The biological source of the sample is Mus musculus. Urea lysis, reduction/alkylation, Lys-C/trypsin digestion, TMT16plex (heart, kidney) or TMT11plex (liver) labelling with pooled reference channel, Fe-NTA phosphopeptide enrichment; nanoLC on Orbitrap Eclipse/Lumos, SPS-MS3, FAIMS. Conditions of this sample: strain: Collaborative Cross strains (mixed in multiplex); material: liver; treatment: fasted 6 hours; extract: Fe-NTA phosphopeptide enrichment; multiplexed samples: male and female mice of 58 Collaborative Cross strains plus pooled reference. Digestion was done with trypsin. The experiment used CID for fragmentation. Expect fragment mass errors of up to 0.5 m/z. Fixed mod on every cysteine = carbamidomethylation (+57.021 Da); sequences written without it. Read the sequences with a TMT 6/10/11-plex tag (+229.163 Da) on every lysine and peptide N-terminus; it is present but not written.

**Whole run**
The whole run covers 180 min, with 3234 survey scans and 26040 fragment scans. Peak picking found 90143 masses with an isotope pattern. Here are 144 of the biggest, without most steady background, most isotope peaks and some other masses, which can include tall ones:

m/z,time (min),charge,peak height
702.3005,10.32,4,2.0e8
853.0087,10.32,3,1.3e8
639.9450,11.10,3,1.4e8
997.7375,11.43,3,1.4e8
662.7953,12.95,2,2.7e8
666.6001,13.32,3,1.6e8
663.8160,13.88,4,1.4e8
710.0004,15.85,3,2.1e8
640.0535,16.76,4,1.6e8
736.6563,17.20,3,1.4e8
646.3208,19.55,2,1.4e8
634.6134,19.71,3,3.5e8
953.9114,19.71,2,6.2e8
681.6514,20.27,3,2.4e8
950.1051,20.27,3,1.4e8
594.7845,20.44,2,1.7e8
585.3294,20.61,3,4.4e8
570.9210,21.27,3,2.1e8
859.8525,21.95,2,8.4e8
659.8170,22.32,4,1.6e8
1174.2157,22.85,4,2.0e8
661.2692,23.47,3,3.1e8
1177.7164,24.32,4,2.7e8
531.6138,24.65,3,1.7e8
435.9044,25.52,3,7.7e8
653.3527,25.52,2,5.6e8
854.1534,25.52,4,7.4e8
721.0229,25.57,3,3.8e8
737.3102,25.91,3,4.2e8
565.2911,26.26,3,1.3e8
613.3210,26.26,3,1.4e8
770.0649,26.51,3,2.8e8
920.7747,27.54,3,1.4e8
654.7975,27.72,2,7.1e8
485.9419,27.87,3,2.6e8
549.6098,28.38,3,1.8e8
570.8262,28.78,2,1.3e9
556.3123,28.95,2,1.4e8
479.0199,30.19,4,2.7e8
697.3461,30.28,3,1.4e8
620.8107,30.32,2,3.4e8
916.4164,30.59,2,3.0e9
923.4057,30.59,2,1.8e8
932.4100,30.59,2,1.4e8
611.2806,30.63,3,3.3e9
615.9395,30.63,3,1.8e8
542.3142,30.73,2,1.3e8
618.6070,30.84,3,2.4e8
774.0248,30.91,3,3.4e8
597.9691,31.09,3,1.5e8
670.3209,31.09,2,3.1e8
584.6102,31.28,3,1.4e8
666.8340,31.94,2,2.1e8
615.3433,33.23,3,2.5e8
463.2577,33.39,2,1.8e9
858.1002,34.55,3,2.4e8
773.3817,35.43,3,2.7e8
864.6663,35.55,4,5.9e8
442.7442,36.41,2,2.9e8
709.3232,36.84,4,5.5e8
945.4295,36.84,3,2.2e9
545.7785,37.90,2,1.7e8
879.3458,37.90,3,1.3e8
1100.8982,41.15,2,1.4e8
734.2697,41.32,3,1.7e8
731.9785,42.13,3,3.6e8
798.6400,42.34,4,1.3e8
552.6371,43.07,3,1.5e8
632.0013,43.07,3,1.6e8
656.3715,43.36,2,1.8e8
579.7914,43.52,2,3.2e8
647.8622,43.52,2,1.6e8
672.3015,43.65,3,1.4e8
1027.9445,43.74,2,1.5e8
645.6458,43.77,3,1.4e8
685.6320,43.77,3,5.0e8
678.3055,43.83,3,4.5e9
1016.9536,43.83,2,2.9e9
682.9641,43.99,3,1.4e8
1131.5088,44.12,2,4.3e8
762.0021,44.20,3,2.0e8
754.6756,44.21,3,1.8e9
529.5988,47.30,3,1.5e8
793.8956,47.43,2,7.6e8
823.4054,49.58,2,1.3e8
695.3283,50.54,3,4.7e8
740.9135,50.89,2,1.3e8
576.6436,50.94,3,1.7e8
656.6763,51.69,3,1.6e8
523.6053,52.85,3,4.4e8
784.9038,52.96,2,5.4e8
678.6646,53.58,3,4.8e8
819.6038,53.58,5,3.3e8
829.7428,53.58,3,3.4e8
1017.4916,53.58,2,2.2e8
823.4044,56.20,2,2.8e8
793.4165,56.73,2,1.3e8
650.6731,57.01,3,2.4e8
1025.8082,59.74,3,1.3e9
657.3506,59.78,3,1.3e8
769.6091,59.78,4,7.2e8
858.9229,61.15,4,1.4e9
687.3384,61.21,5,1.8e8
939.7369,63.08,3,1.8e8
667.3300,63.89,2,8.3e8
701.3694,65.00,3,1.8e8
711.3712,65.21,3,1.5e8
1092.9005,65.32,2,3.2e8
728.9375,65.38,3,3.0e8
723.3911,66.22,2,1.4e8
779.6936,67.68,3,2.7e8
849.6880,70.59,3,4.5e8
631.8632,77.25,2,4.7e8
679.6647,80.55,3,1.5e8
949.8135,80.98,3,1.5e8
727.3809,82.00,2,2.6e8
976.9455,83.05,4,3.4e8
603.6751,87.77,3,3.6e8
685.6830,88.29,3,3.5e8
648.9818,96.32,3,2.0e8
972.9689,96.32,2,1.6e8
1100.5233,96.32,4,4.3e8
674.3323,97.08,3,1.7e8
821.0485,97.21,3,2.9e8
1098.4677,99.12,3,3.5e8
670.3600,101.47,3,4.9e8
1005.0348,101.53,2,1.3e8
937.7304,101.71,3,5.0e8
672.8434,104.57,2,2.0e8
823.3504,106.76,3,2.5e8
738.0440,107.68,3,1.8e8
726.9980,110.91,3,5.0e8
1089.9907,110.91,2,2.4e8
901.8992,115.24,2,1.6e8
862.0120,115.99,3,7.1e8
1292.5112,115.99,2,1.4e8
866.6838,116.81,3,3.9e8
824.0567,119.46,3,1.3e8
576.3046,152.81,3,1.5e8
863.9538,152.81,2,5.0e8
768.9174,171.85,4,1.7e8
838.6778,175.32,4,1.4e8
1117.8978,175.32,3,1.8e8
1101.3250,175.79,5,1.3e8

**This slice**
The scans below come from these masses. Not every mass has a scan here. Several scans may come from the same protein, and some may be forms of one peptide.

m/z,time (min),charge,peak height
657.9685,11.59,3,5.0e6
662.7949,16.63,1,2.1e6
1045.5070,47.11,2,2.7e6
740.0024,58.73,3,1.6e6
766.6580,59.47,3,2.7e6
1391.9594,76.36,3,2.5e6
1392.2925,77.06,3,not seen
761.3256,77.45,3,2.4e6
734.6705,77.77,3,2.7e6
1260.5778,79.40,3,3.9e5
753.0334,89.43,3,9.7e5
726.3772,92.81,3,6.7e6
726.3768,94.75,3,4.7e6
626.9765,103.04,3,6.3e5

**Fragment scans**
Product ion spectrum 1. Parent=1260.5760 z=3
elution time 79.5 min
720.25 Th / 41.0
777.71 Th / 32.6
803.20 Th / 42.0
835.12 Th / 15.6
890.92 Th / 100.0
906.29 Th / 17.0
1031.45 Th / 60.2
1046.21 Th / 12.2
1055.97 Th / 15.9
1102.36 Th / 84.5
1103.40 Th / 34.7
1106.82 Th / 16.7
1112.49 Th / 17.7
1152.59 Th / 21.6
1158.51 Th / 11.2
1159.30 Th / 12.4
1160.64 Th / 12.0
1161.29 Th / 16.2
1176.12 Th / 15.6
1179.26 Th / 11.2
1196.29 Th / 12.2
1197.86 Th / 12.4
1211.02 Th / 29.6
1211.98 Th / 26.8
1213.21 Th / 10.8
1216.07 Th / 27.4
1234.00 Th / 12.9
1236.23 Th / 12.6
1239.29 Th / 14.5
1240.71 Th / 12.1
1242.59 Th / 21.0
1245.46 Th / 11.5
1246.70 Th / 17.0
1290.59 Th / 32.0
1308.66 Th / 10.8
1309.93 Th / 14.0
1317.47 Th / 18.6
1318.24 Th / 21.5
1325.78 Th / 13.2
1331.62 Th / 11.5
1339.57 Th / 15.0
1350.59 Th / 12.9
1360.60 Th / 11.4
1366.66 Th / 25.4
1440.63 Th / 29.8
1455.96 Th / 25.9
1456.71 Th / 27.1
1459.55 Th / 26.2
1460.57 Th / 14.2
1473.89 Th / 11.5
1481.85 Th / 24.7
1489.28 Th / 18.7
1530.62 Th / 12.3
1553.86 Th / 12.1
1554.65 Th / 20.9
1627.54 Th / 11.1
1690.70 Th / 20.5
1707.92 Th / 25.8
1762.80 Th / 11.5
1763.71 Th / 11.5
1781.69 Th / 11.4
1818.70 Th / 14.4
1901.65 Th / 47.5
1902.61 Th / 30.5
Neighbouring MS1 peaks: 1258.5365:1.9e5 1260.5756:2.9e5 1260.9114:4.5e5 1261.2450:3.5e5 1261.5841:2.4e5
Peptide call: DELTDLDQSNVTEET(ph)PEGEEHPVADTENK (90%); alternatively DELTDLDQSNVT(ph)EETPEGEEHPVADTENK (10%)
Protein: a variant or close relative of SERPINE1 mRNA-binding protein 1 (Serbp1, Q9CY58)
Annotated peaks, taking the likeliest candidate:
y4 720.25
y6 906.29
y8 1102.36
y12 1554.65
y12^2 777.71
y14^2 890.92
y24^2 1489.28
b5 803.20
b8 1159.30
b10 1360.60
b11 1459.55
b14 1818.70
b21^2 1339.57
b25^2 1530.62
y10-H2O 1350.59
b15-H3PO4 1901.65
b21-H3PO4^2 1290.59
b7 or y25^3 1031.45
y8 13C 1103.40
b11 13C 1460.57
b15-H3PO4 13C 1902.61

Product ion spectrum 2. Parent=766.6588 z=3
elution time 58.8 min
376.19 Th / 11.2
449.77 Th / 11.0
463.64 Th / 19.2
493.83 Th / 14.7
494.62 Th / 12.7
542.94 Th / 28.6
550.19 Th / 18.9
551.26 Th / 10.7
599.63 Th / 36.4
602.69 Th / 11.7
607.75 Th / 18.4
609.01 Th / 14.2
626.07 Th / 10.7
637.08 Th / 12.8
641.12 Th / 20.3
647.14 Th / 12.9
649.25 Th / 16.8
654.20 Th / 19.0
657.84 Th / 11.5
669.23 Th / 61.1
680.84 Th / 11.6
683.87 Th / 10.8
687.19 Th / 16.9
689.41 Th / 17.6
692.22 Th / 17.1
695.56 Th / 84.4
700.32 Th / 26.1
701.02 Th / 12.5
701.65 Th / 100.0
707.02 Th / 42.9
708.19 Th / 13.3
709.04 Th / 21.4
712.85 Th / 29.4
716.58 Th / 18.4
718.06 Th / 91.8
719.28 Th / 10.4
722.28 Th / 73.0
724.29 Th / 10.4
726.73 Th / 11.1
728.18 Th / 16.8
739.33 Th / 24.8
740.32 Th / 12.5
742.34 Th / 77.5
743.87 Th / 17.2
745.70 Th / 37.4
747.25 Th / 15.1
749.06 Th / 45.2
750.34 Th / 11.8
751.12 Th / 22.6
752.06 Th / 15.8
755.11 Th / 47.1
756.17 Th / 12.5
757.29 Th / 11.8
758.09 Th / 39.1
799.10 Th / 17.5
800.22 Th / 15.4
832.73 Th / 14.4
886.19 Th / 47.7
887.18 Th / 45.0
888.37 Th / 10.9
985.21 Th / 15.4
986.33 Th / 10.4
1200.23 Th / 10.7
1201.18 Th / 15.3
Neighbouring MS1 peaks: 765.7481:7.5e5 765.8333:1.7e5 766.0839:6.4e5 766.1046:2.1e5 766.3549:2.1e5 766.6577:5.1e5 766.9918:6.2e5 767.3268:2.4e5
Peptide call: SS(ph)SM(ox)SS(ph)IDLVSASDDVHR (35%); alternatively S(ph)SSM(ox)SS(ph)IDLVSASDDVHR (20%); alternatively SSS(ph)M(ox)SS(ph)IDLVSASDDVHR (15%); alternatively SS(ph)S(ph)M(ox)SSIDLVSASDDVHR (5%)
Protein: Ceramide transfer protein (Cert1, Q9EQG9), if the peptide is right
Annotated peaks, taking the likeliest candidate:
y5 641.12
y6 728.18
y7 799.10
y8 886.19
y13^2 747.25
b4 718.06
b8 1200.23
b11^2 750.34
b10-H3PO4^2 657.84
b11-H3PO4^2 701.65
b10^2 or b5-H3PO4 707.02

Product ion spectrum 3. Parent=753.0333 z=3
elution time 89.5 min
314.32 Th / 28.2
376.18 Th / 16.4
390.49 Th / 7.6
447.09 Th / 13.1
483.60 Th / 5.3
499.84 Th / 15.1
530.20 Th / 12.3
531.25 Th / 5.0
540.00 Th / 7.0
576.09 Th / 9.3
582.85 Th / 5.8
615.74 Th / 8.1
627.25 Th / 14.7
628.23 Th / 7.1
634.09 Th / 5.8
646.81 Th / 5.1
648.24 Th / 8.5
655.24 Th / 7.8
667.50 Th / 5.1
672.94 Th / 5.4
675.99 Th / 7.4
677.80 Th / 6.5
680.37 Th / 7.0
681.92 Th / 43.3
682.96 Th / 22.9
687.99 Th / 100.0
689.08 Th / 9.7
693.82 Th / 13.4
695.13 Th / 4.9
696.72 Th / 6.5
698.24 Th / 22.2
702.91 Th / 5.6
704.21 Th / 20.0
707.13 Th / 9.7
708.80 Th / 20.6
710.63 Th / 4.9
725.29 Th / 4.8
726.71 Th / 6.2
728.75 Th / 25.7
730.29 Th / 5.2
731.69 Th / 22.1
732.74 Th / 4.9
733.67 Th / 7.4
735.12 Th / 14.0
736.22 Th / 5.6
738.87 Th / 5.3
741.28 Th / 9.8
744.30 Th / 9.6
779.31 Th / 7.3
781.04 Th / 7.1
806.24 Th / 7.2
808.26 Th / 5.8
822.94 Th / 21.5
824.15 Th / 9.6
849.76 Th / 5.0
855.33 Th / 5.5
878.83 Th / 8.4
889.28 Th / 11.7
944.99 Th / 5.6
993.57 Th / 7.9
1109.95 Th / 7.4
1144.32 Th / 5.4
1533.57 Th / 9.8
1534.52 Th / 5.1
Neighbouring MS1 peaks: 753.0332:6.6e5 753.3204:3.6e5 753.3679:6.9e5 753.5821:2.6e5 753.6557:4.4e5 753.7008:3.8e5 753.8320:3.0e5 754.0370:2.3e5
Peptide call: TDS(ph)PLPLEEAST(ph)PPGK (45%); alternatively TDS(ph)PLPLEEAS(ph)TPPGK (35%)
Protein: Transmembrane protein 115 (Tmem115, Q9WUH1), if the peptide is right
Annotated peaks, taking the likeliest candidate:
y1 376.18
y3 530.20
y4 627.25
y4^2 314.32
y5 808.26
y7^2 483.60
y13^2 822.94
b10^2 681.92
y11-H2O^2 708.80
b13-H2O^2 855.33
y3 13C 531.25
y4 13C 628.23

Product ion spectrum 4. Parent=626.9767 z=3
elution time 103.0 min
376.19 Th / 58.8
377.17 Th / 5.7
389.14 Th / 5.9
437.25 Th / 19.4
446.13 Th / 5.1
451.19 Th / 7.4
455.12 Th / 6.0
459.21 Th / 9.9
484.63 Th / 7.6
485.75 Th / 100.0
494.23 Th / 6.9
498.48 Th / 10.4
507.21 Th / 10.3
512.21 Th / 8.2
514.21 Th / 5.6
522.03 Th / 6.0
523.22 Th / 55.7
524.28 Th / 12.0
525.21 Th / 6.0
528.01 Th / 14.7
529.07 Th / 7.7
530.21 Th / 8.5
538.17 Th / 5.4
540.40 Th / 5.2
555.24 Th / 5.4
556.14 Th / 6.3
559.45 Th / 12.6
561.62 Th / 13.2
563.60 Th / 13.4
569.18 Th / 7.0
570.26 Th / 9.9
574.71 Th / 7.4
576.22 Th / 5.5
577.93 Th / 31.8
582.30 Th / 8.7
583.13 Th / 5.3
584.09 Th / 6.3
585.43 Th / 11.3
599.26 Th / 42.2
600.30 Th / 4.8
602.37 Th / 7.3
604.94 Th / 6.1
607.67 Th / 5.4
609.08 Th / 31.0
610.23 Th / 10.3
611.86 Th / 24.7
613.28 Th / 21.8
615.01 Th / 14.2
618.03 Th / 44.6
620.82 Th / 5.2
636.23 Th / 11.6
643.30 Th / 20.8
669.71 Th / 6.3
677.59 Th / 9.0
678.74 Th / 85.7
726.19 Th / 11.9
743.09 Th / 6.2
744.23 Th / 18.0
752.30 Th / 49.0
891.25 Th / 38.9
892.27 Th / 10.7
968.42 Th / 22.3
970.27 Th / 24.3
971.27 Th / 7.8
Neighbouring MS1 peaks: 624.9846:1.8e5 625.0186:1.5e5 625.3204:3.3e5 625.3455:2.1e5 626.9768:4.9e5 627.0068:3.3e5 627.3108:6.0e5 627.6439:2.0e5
Peptide call: LTS(ph)EDLSDDAFK (70%); alternatively LT(ph)SEDLSDDAFK (10%); alternatively LTSEDLS(ph)DDAFK (5%)
Protein: Dimethylglycine dehydrogenase, mitochondrial (Dmgdh, Q9DBT9)
Annotated peaks, taking the likeliest candidate:
y1 376.19
y2 523.22
y8^2 570.26
b6 968.42
b6^2 484.63
b9^2 643.30
b10^2 678.74
b11^2 752.30
y1 13C 377.17
y2 13C 524.28

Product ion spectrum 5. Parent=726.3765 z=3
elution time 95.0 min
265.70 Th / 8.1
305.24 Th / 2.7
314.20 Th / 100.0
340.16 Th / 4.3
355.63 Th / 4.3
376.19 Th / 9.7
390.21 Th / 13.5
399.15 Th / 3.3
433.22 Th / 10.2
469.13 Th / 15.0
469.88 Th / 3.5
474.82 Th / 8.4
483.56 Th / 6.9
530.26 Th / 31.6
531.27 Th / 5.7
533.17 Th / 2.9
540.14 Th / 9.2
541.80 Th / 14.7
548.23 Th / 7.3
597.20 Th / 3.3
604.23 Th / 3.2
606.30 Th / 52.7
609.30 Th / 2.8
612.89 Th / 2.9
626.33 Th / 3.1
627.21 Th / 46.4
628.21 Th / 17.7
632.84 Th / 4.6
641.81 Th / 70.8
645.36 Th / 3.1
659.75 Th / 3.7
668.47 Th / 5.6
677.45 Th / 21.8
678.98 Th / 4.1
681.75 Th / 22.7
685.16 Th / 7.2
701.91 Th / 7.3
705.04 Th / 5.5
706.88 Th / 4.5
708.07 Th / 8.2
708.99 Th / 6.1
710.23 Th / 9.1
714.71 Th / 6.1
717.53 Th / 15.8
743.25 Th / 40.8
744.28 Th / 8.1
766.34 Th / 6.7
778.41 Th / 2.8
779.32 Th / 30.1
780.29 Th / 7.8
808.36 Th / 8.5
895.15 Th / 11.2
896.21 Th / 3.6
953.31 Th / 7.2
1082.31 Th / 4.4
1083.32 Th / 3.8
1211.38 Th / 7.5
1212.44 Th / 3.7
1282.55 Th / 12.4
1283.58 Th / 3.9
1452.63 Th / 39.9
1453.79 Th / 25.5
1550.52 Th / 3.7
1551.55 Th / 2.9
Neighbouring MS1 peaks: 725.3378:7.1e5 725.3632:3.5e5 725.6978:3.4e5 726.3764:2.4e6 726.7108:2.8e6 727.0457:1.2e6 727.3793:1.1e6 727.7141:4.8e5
Peptide call: TDSPLPLEEAST(ph)PPGK (98%)
Protein: Transmembrane protein 115 (Tmem115, Q9WUH1)
Annotated peaks:
y1 376.19
y2 433.22
y3 530.26
y3^2 265.70
y4 627.21
y4^2 314.20
y5 808.36
y7^2 483.56
y8^2 548.23
y9^2 612.89
y11^2 717.53
b3 533.17
b5 743.25
b7 953.31
b8^2 541.80
b9^2 606.30
b10 1282.55
b10^2 641.81
b12 1550.52
y4-H2O 609.30
y5-H3PO4 710.23
y5-H3PO4^2 355.63
y6-H3PO4^2 399.15
b9-H2O^2 597.20
b10-H2O^2 632.84
b12-H3PO4 1452.63
y3 13C 531.27
y4 13C 628.21
b5 13C 744.28
b10 13C 1283.58
b12-H3PO4 13C 1453.79
b12 13C 1551.55

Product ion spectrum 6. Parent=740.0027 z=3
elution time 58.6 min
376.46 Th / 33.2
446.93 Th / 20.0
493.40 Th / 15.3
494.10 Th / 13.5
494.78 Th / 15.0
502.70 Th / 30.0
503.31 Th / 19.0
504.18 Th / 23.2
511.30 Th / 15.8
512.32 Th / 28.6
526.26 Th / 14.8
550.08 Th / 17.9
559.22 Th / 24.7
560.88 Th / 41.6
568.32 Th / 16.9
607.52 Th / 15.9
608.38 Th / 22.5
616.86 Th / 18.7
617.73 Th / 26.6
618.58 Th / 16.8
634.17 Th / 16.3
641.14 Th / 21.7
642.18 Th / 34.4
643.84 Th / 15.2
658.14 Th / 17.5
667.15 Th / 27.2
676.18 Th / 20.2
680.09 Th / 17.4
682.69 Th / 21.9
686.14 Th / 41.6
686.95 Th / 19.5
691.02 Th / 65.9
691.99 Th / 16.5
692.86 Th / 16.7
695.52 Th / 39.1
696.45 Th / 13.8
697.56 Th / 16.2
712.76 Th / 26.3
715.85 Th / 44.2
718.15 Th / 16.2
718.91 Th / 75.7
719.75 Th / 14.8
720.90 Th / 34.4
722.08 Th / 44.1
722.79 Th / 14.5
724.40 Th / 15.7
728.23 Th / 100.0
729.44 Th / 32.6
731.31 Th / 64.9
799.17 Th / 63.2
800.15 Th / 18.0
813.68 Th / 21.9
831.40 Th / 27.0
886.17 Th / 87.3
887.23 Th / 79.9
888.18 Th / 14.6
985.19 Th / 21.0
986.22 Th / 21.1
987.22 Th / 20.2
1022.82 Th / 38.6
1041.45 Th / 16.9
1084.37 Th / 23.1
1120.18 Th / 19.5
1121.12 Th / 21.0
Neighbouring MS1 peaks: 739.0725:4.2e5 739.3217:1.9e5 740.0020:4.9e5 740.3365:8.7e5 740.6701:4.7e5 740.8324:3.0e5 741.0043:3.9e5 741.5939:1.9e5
Peptide call: S(ph)SSM(ox)SSIDLVSASDDVHR (25%); alternatively SS(ph)SM(ox)SSIDLVSASDDVHR (20%); alternatively SSSM(ox)S(ph)SIDLVSASDDVHR (20%); alternatively SSS(ph)M(ox)SSIDLVSASDDVHR (20%)
Protein: Ceramide transfer protein (Cert1, Q9EQG9)
Annotated peaks, taking the likeliest candidate:
y4 526.26
y5 641.14
y6 728.23
y7 799.17
y8 886.17
y9 985.19
y9^2 493.40
b4 718.15
b8 1120.18
b17^2 1022.82
b9-H3PO4^2 568.32
y10^2 or y15^3 550.08
b10-H3PO4^2 or b9^2 617.73
y7 13C 800.15

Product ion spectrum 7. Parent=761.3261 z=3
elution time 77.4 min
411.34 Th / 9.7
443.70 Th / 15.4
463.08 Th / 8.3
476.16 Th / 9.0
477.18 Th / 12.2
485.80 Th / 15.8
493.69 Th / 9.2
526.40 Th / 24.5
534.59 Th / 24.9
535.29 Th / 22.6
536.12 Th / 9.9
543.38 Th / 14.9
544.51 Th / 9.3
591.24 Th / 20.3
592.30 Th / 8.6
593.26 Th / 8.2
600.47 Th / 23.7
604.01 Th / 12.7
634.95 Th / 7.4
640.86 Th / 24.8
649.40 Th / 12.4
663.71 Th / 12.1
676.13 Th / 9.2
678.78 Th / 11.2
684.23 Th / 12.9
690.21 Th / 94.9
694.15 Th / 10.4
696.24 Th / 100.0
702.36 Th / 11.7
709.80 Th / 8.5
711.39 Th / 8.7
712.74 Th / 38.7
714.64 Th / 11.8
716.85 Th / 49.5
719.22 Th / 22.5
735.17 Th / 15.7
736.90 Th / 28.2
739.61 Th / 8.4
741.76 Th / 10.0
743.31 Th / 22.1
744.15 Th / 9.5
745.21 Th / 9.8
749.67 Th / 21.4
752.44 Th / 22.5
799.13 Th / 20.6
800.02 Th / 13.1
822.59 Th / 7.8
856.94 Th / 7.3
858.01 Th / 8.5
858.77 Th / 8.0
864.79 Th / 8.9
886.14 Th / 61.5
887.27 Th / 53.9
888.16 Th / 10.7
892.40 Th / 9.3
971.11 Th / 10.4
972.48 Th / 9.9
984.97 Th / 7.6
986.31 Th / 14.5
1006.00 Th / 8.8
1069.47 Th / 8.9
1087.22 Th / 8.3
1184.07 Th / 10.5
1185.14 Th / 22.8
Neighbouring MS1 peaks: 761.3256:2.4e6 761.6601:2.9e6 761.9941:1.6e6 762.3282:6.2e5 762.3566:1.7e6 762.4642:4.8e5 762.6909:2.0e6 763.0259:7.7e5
Peptide call: S(ph)SSMSS(ph)IDLVSASDDVHR (25%); alternatively SS(ph)SMSS(ph)IDLVSASDDVHR (20%); alternatively S(ph)SSMS(ph)SIDLVSASDDVHR (20%); alternatively SS(ph)SMS(ph)SIDLVSASDDVHR (15%)
Protein: Ceramide transfer protein (Cert1, Q9EQG9)
Annotated peaks, taking the likeliest candidate:
y7 799.13
y8 886.14
y8^2 443.70
y12^2 663.71
b8 1184.07
b4-H3PO4 604.01
b10-H2O^2 or b10-NH3^2 690.21
y7 13C 800.02

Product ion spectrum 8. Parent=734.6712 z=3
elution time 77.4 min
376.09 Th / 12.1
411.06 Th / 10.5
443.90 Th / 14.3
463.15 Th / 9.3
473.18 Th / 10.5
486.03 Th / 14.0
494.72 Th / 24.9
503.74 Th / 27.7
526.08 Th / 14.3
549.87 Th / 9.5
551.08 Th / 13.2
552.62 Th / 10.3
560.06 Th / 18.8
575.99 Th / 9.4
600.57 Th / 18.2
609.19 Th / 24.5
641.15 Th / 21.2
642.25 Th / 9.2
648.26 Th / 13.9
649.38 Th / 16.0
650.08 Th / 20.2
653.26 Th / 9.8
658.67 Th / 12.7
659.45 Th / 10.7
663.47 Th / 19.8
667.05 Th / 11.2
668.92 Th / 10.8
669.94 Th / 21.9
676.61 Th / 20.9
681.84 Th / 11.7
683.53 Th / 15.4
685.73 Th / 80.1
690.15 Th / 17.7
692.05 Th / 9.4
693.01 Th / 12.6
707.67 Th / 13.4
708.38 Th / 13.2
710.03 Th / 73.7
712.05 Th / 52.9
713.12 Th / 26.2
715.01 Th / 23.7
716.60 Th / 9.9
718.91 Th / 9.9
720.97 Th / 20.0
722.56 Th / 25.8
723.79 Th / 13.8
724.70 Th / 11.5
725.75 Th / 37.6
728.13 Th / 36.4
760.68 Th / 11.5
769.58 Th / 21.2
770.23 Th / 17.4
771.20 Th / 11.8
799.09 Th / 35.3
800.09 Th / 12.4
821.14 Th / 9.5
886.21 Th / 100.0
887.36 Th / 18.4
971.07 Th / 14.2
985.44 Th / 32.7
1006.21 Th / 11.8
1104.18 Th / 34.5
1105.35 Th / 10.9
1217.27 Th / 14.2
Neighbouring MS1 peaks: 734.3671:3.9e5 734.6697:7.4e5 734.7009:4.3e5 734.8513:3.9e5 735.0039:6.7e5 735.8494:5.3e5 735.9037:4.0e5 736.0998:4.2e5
Peptide call: SSS(ph)MSSIDLVSASDDVHR (30%); alternatively S(ph)SSMSSIDLVSASDDVHR (25%); alternatively SS(ph)SMSSIDLVSASDDVHR (25%); alternatively SSSMS(ph)SIDLVSASDDVHR (15%)
Protein: Ceramide transfer protein (Cert1, Q9EQG9)
Annotated peaks, taking the likeliest candidate:
y3 411.06
y4 526.08
y5 641.15
y6 728.13
y7 799.09
y8 886.21
y9 985.44
y10^2 549.87
b8 1104.18
b9 1217.27
b9^2 609.19
b10^2 658.67
b3-H3PO4 473.18
b8-H3PO4 1006.21
b11-H3PO4^2 653.26
a2 376.09
y5 13C 642.25
y7 13C 800.09
y8 13C 887.36
b8 13C 1105.35

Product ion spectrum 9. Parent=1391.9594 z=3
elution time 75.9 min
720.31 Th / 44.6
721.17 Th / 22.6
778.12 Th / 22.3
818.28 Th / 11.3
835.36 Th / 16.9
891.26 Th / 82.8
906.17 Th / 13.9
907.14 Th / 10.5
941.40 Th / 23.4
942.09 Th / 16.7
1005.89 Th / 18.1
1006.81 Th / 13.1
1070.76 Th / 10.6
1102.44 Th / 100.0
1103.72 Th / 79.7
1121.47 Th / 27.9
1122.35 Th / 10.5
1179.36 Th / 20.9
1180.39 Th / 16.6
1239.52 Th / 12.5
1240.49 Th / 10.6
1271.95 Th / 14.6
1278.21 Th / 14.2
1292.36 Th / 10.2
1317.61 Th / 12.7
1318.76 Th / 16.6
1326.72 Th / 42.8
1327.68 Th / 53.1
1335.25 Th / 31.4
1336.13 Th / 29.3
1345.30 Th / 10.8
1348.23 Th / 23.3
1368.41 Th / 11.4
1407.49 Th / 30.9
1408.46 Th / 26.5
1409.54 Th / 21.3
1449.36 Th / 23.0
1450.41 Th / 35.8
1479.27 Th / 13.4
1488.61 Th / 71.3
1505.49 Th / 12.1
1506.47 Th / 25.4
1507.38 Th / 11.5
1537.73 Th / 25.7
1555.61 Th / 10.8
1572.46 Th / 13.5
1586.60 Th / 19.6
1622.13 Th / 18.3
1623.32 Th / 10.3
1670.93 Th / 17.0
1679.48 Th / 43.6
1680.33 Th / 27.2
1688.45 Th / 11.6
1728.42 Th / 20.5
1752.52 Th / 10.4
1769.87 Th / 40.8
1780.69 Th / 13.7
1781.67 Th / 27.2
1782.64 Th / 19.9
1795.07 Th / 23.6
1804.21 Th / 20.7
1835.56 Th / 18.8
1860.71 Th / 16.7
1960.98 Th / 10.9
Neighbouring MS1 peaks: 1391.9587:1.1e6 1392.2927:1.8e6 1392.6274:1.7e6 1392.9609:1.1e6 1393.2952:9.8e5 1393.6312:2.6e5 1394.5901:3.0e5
Peptide call: QISYNCS(ph)DLDQSNVTEETPEGEEHPVADTENK (45%); alternatively QIS(ph)YNCSDLDQSNVTEETPEGEEHPVADTENK (45%)
Protein: SERPINE1 mRNA-binding protein 1 (Serbp1, Q9CY58)
Annotated peaks, taking the likeliest candidate:
y4 720.31
y6 906.17
y8 1102.44
y9 1239.52
y10 1368.41
y14 1780.69
y14^2 891.26
y15^2 941.40
y16^2 1005.89
y17^2 1070.76
y18^2 1121.47
y22^2 1335.25
y24^2 1449.36
y25^2 1506.47
b10 1505.49
b8-H3PO4 1179.36
b9-H3PO4 1292.36
b10-H3PO4 1407.49
b5-NH3 or y5-NH3 818.28
y5 or b5 835.36
b8-H3PO4 13C 1180.39
y9 13C 1240.49
b10-H3PO4 13C 1408.46

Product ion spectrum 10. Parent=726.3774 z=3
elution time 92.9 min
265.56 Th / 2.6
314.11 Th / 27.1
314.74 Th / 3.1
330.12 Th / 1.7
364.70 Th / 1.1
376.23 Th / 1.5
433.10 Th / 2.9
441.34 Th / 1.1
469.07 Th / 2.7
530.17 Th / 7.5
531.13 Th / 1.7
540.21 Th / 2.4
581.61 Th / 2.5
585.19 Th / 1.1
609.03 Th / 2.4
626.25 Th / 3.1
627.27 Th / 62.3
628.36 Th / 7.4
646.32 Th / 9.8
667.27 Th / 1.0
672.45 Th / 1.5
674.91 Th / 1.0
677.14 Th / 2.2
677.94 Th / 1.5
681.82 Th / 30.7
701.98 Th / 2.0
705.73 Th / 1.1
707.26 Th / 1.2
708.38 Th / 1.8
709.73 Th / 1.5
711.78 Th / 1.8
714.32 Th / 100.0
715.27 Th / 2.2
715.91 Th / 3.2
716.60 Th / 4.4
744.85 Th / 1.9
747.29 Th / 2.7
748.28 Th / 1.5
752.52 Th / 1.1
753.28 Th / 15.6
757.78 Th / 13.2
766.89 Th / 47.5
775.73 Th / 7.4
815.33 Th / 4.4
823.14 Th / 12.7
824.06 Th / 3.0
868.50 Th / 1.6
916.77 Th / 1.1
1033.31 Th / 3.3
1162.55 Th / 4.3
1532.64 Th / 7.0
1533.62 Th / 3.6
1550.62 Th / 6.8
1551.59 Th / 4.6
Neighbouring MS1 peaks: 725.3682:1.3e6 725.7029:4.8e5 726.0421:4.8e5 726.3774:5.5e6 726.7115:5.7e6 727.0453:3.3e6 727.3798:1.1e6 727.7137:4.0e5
Same precursor as scan 5, but 2 min earlier. A modification may sit on another residue here, which would move the fragments between the two sites. The peaks in common include scan 5's b12, y2, y3, y3^2, y4 and y4^2.
Peptide call: TDS(ph)PLPLEEASTPPGK (95%); alternatively T(ph)DSPLPLEEASTPPGK (5%)
Protein: Transmembrane protein 115 (Tmem115, Q9WUH1)
Annotated peaks, taking the likeliest candidate:
y2 433.10
y3 530.17
y3^2 265.56
y4 627.27
y4^2 314.11
y6 815.33
b5 823.14
b7 1033.31
b8 1162.55
b8^2 581.61
b9^2 646.32
b10^2 681.82
b12 1550.62
b12-H2O 1532.64
b12-H2O^2 766.89
y3 13C 531.13
y4 13C 628.36
b5 13C 824.06
b12-H2O 13C 1533.62
b12 13C 1551.59

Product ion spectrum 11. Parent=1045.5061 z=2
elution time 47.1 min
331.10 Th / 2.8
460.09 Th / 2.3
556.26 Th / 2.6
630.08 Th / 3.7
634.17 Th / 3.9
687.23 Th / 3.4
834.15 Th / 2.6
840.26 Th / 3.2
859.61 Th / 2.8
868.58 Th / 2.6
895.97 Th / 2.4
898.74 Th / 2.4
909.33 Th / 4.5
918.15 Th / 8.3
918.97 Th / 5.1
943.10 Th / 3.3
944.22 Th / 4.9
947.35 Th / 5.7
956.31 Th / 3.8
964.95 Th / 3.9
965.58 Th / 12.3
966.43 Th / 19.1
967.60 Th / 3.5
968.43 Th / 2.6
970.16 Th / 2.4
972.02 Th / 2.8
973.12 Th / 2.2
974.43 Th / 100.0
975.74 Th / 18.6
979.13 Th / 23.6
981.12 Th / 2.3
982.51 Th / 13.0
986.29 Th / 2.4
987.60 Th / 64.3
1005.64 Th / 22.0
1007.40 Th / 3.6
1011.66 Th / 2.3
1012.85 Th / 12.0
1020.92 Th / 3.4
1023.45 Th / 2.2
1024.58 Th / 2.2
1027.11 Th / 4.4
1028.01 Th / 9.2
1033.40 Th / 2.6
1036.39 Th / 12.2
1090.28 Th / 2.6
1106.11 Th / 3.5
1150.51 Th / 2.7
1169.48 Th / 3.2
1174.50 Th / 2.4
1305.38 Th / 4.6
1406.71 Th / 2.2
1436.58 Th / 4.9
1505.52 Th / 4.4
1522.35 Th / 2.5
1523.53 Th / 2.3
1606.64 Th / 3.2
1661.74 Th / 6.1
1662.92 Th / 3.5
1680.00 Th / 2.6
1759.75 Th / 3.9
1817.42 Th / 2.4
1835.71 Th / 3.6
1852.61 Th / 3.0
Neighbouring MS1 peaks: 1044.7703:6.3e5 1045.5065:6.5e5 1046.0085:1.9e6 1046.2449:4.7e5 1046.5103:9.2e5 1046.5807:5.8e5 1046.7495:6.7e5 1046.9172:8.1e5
Peptide call: RTS(ph)MGGTQQQFVEGVR (60%); alternatively RT(ph)SMGGTQQQFVEGVR (30%)
Protein: Catenin beta-1 (Ctnnb1, Q02248)
Annotated peaks, taking the likeliest candidate:
y3 331.10
y4 460.09
y13 1436.58
b13 1759.75
y10-NH3 1174.50
y14-H3PO4 1505.52
y15-H3PO4 1606.64
b3-H3PO4 556.26
b4-H3PO4 687.23
b7-H2O 982.51
b13-H3PO4 1661.74
precursor-H2O^2 1036.39
b13-H3PO4 13C 1662.92

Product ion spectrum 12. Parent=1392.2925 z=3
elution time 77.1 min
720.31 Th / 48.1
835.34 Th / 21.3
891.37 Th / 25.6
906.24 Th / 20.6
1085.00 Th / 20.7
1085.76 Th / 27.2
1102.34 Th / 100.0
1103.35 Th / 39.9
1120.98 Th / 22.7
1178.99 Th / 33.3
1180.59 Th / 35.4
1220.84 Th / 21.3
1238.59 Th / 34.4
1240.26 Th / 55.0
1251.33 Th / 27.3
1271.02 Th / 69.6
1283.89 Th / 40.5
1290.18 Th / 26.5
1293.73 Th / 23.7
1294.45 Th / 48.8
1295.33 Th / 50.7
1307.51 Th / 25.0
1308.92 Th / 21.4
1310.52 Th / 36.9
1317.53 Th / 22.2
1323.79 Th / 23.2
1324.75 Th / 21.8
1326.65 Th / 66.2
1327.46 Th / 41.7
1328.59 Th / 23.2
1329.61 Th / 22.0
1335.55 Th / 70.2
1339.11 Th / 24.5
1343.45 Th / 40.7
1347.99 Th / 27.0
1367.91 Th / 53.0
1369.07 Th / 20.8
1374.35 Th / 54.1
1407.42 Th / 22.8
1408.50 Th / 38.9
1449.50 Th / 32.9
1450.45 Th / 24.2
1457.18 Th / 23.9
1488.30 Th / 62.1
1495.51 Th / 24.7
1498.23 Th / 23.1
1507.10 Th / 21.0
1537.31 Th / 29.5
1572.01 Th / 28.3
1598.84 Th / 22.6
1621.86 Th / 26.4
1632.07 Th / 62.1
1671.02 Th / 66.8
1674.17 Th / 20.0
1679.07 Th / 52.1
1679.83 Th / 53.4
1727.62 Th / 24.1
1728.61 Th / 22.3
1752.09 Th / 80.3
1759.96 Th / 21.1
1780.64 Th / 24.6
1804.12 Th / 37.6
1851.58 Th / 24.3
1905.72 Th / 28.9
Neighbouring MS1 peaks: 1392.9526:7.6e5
Peptide call: QIS(ph)YNCSDLDQSNVTEETPEGEEHPVADTENK picked at isotope +1 (40%); alternatively QISY(ph)NCSDLDQSNVTEETPEGEEHPVADTENK picked at isotope +1 (20%); alternatively QISYNCS(ph)DLDQSNVTEETPEGEEHPVADTENK picked at isotope +1 (20%)
Protein: SERPINE1 mRNA-binding protein 1 (Serbp1, Q9CY58), if the peptide is right
Annotated peaks, taking the likeliest candidate:
y4 720.31
y5 835.34
y6 906.24
y8 1102.34
y14 1780.64
y18^2 1120.98
y21^2 1271.02
y22^2 1335.55
y24^2 1449.50
y25^2 1507.10
b20^2 1310.52
b21^2 1339.11
b28^2 1727.62
y29-H2O^2 1759.96
b21-H3PO4^2 1290.18
b28-H3PO4^2 1679.07
y8 13C 1103.35

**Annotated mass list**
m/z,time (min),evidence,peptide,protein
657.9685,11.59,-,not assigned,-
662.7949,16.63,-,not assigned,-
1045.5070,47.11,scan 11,RTS(ph)MGGTQQQFVEGVR (site uncertain),Ctnnb1
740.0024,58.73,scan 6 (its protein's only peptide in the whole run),S(ph)SSM(ox)SSIDLVSASDDVHR (site uncertain),Cert1 (rests on one peptide)
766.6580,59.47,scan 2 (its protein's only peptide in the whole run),SS(ph)SM(ox)SS(ph)IDLVSASDDVHR (only a guess),"Cert1, if the peptide is right (rests on one peptide)"
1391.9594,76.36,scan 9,QISYNCS(ph)DLDQSNVTEETPEGEEHPVADTENK (site uncertain),Serbp1
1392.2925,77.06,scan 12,QIS(ph)YNCSDLDQSNVTEETPEGEEHPVADTENK picked at isotope +1 (only a guess),"Serbp1, if the peptide is right"
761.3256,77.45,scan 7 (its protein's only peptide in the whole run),S(ph)SSMSS(ph)IDLVSASDDVHR (site uncertain),Cert1 (rests on one peptide)
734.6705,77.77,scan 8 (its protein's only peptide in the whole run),SSS(ph)MSSIDLVSASDDVHR (site uncertain),Cert1 (rests on one peptide)
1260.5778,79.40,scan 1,DELTDLDQSNVTEET(ph)PEGEEHPVADTENK (site uncertain),a variant or close relative of Serbp1
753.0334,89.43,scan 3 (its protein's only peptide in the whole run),TDS(ph)PLPLEEAST(ph)PPGK (only a guess),"Tmem115, if the peptide is right (rests on one peptide)"
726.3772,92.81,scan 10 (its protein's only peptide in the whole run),TDS(ph)PLPLEEASTPPGK (site uncertain),Tmem115 (rests on one peptide)
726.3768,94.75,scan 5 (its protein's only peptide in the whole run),TDSPLPLEEAST(ph)PPGK,Tmem115 (rests on one peptide)
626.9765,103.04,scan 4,LTS(ph)EDLSDDAFK (site uncertain),Dmgdh

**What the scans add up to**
- Scans 1 and 9: 2 peptides of SERPINE1 mRNA-binding protein 1 (Serbp1, Q9CY58) or of its close relatives. Scan 12 may belong here too.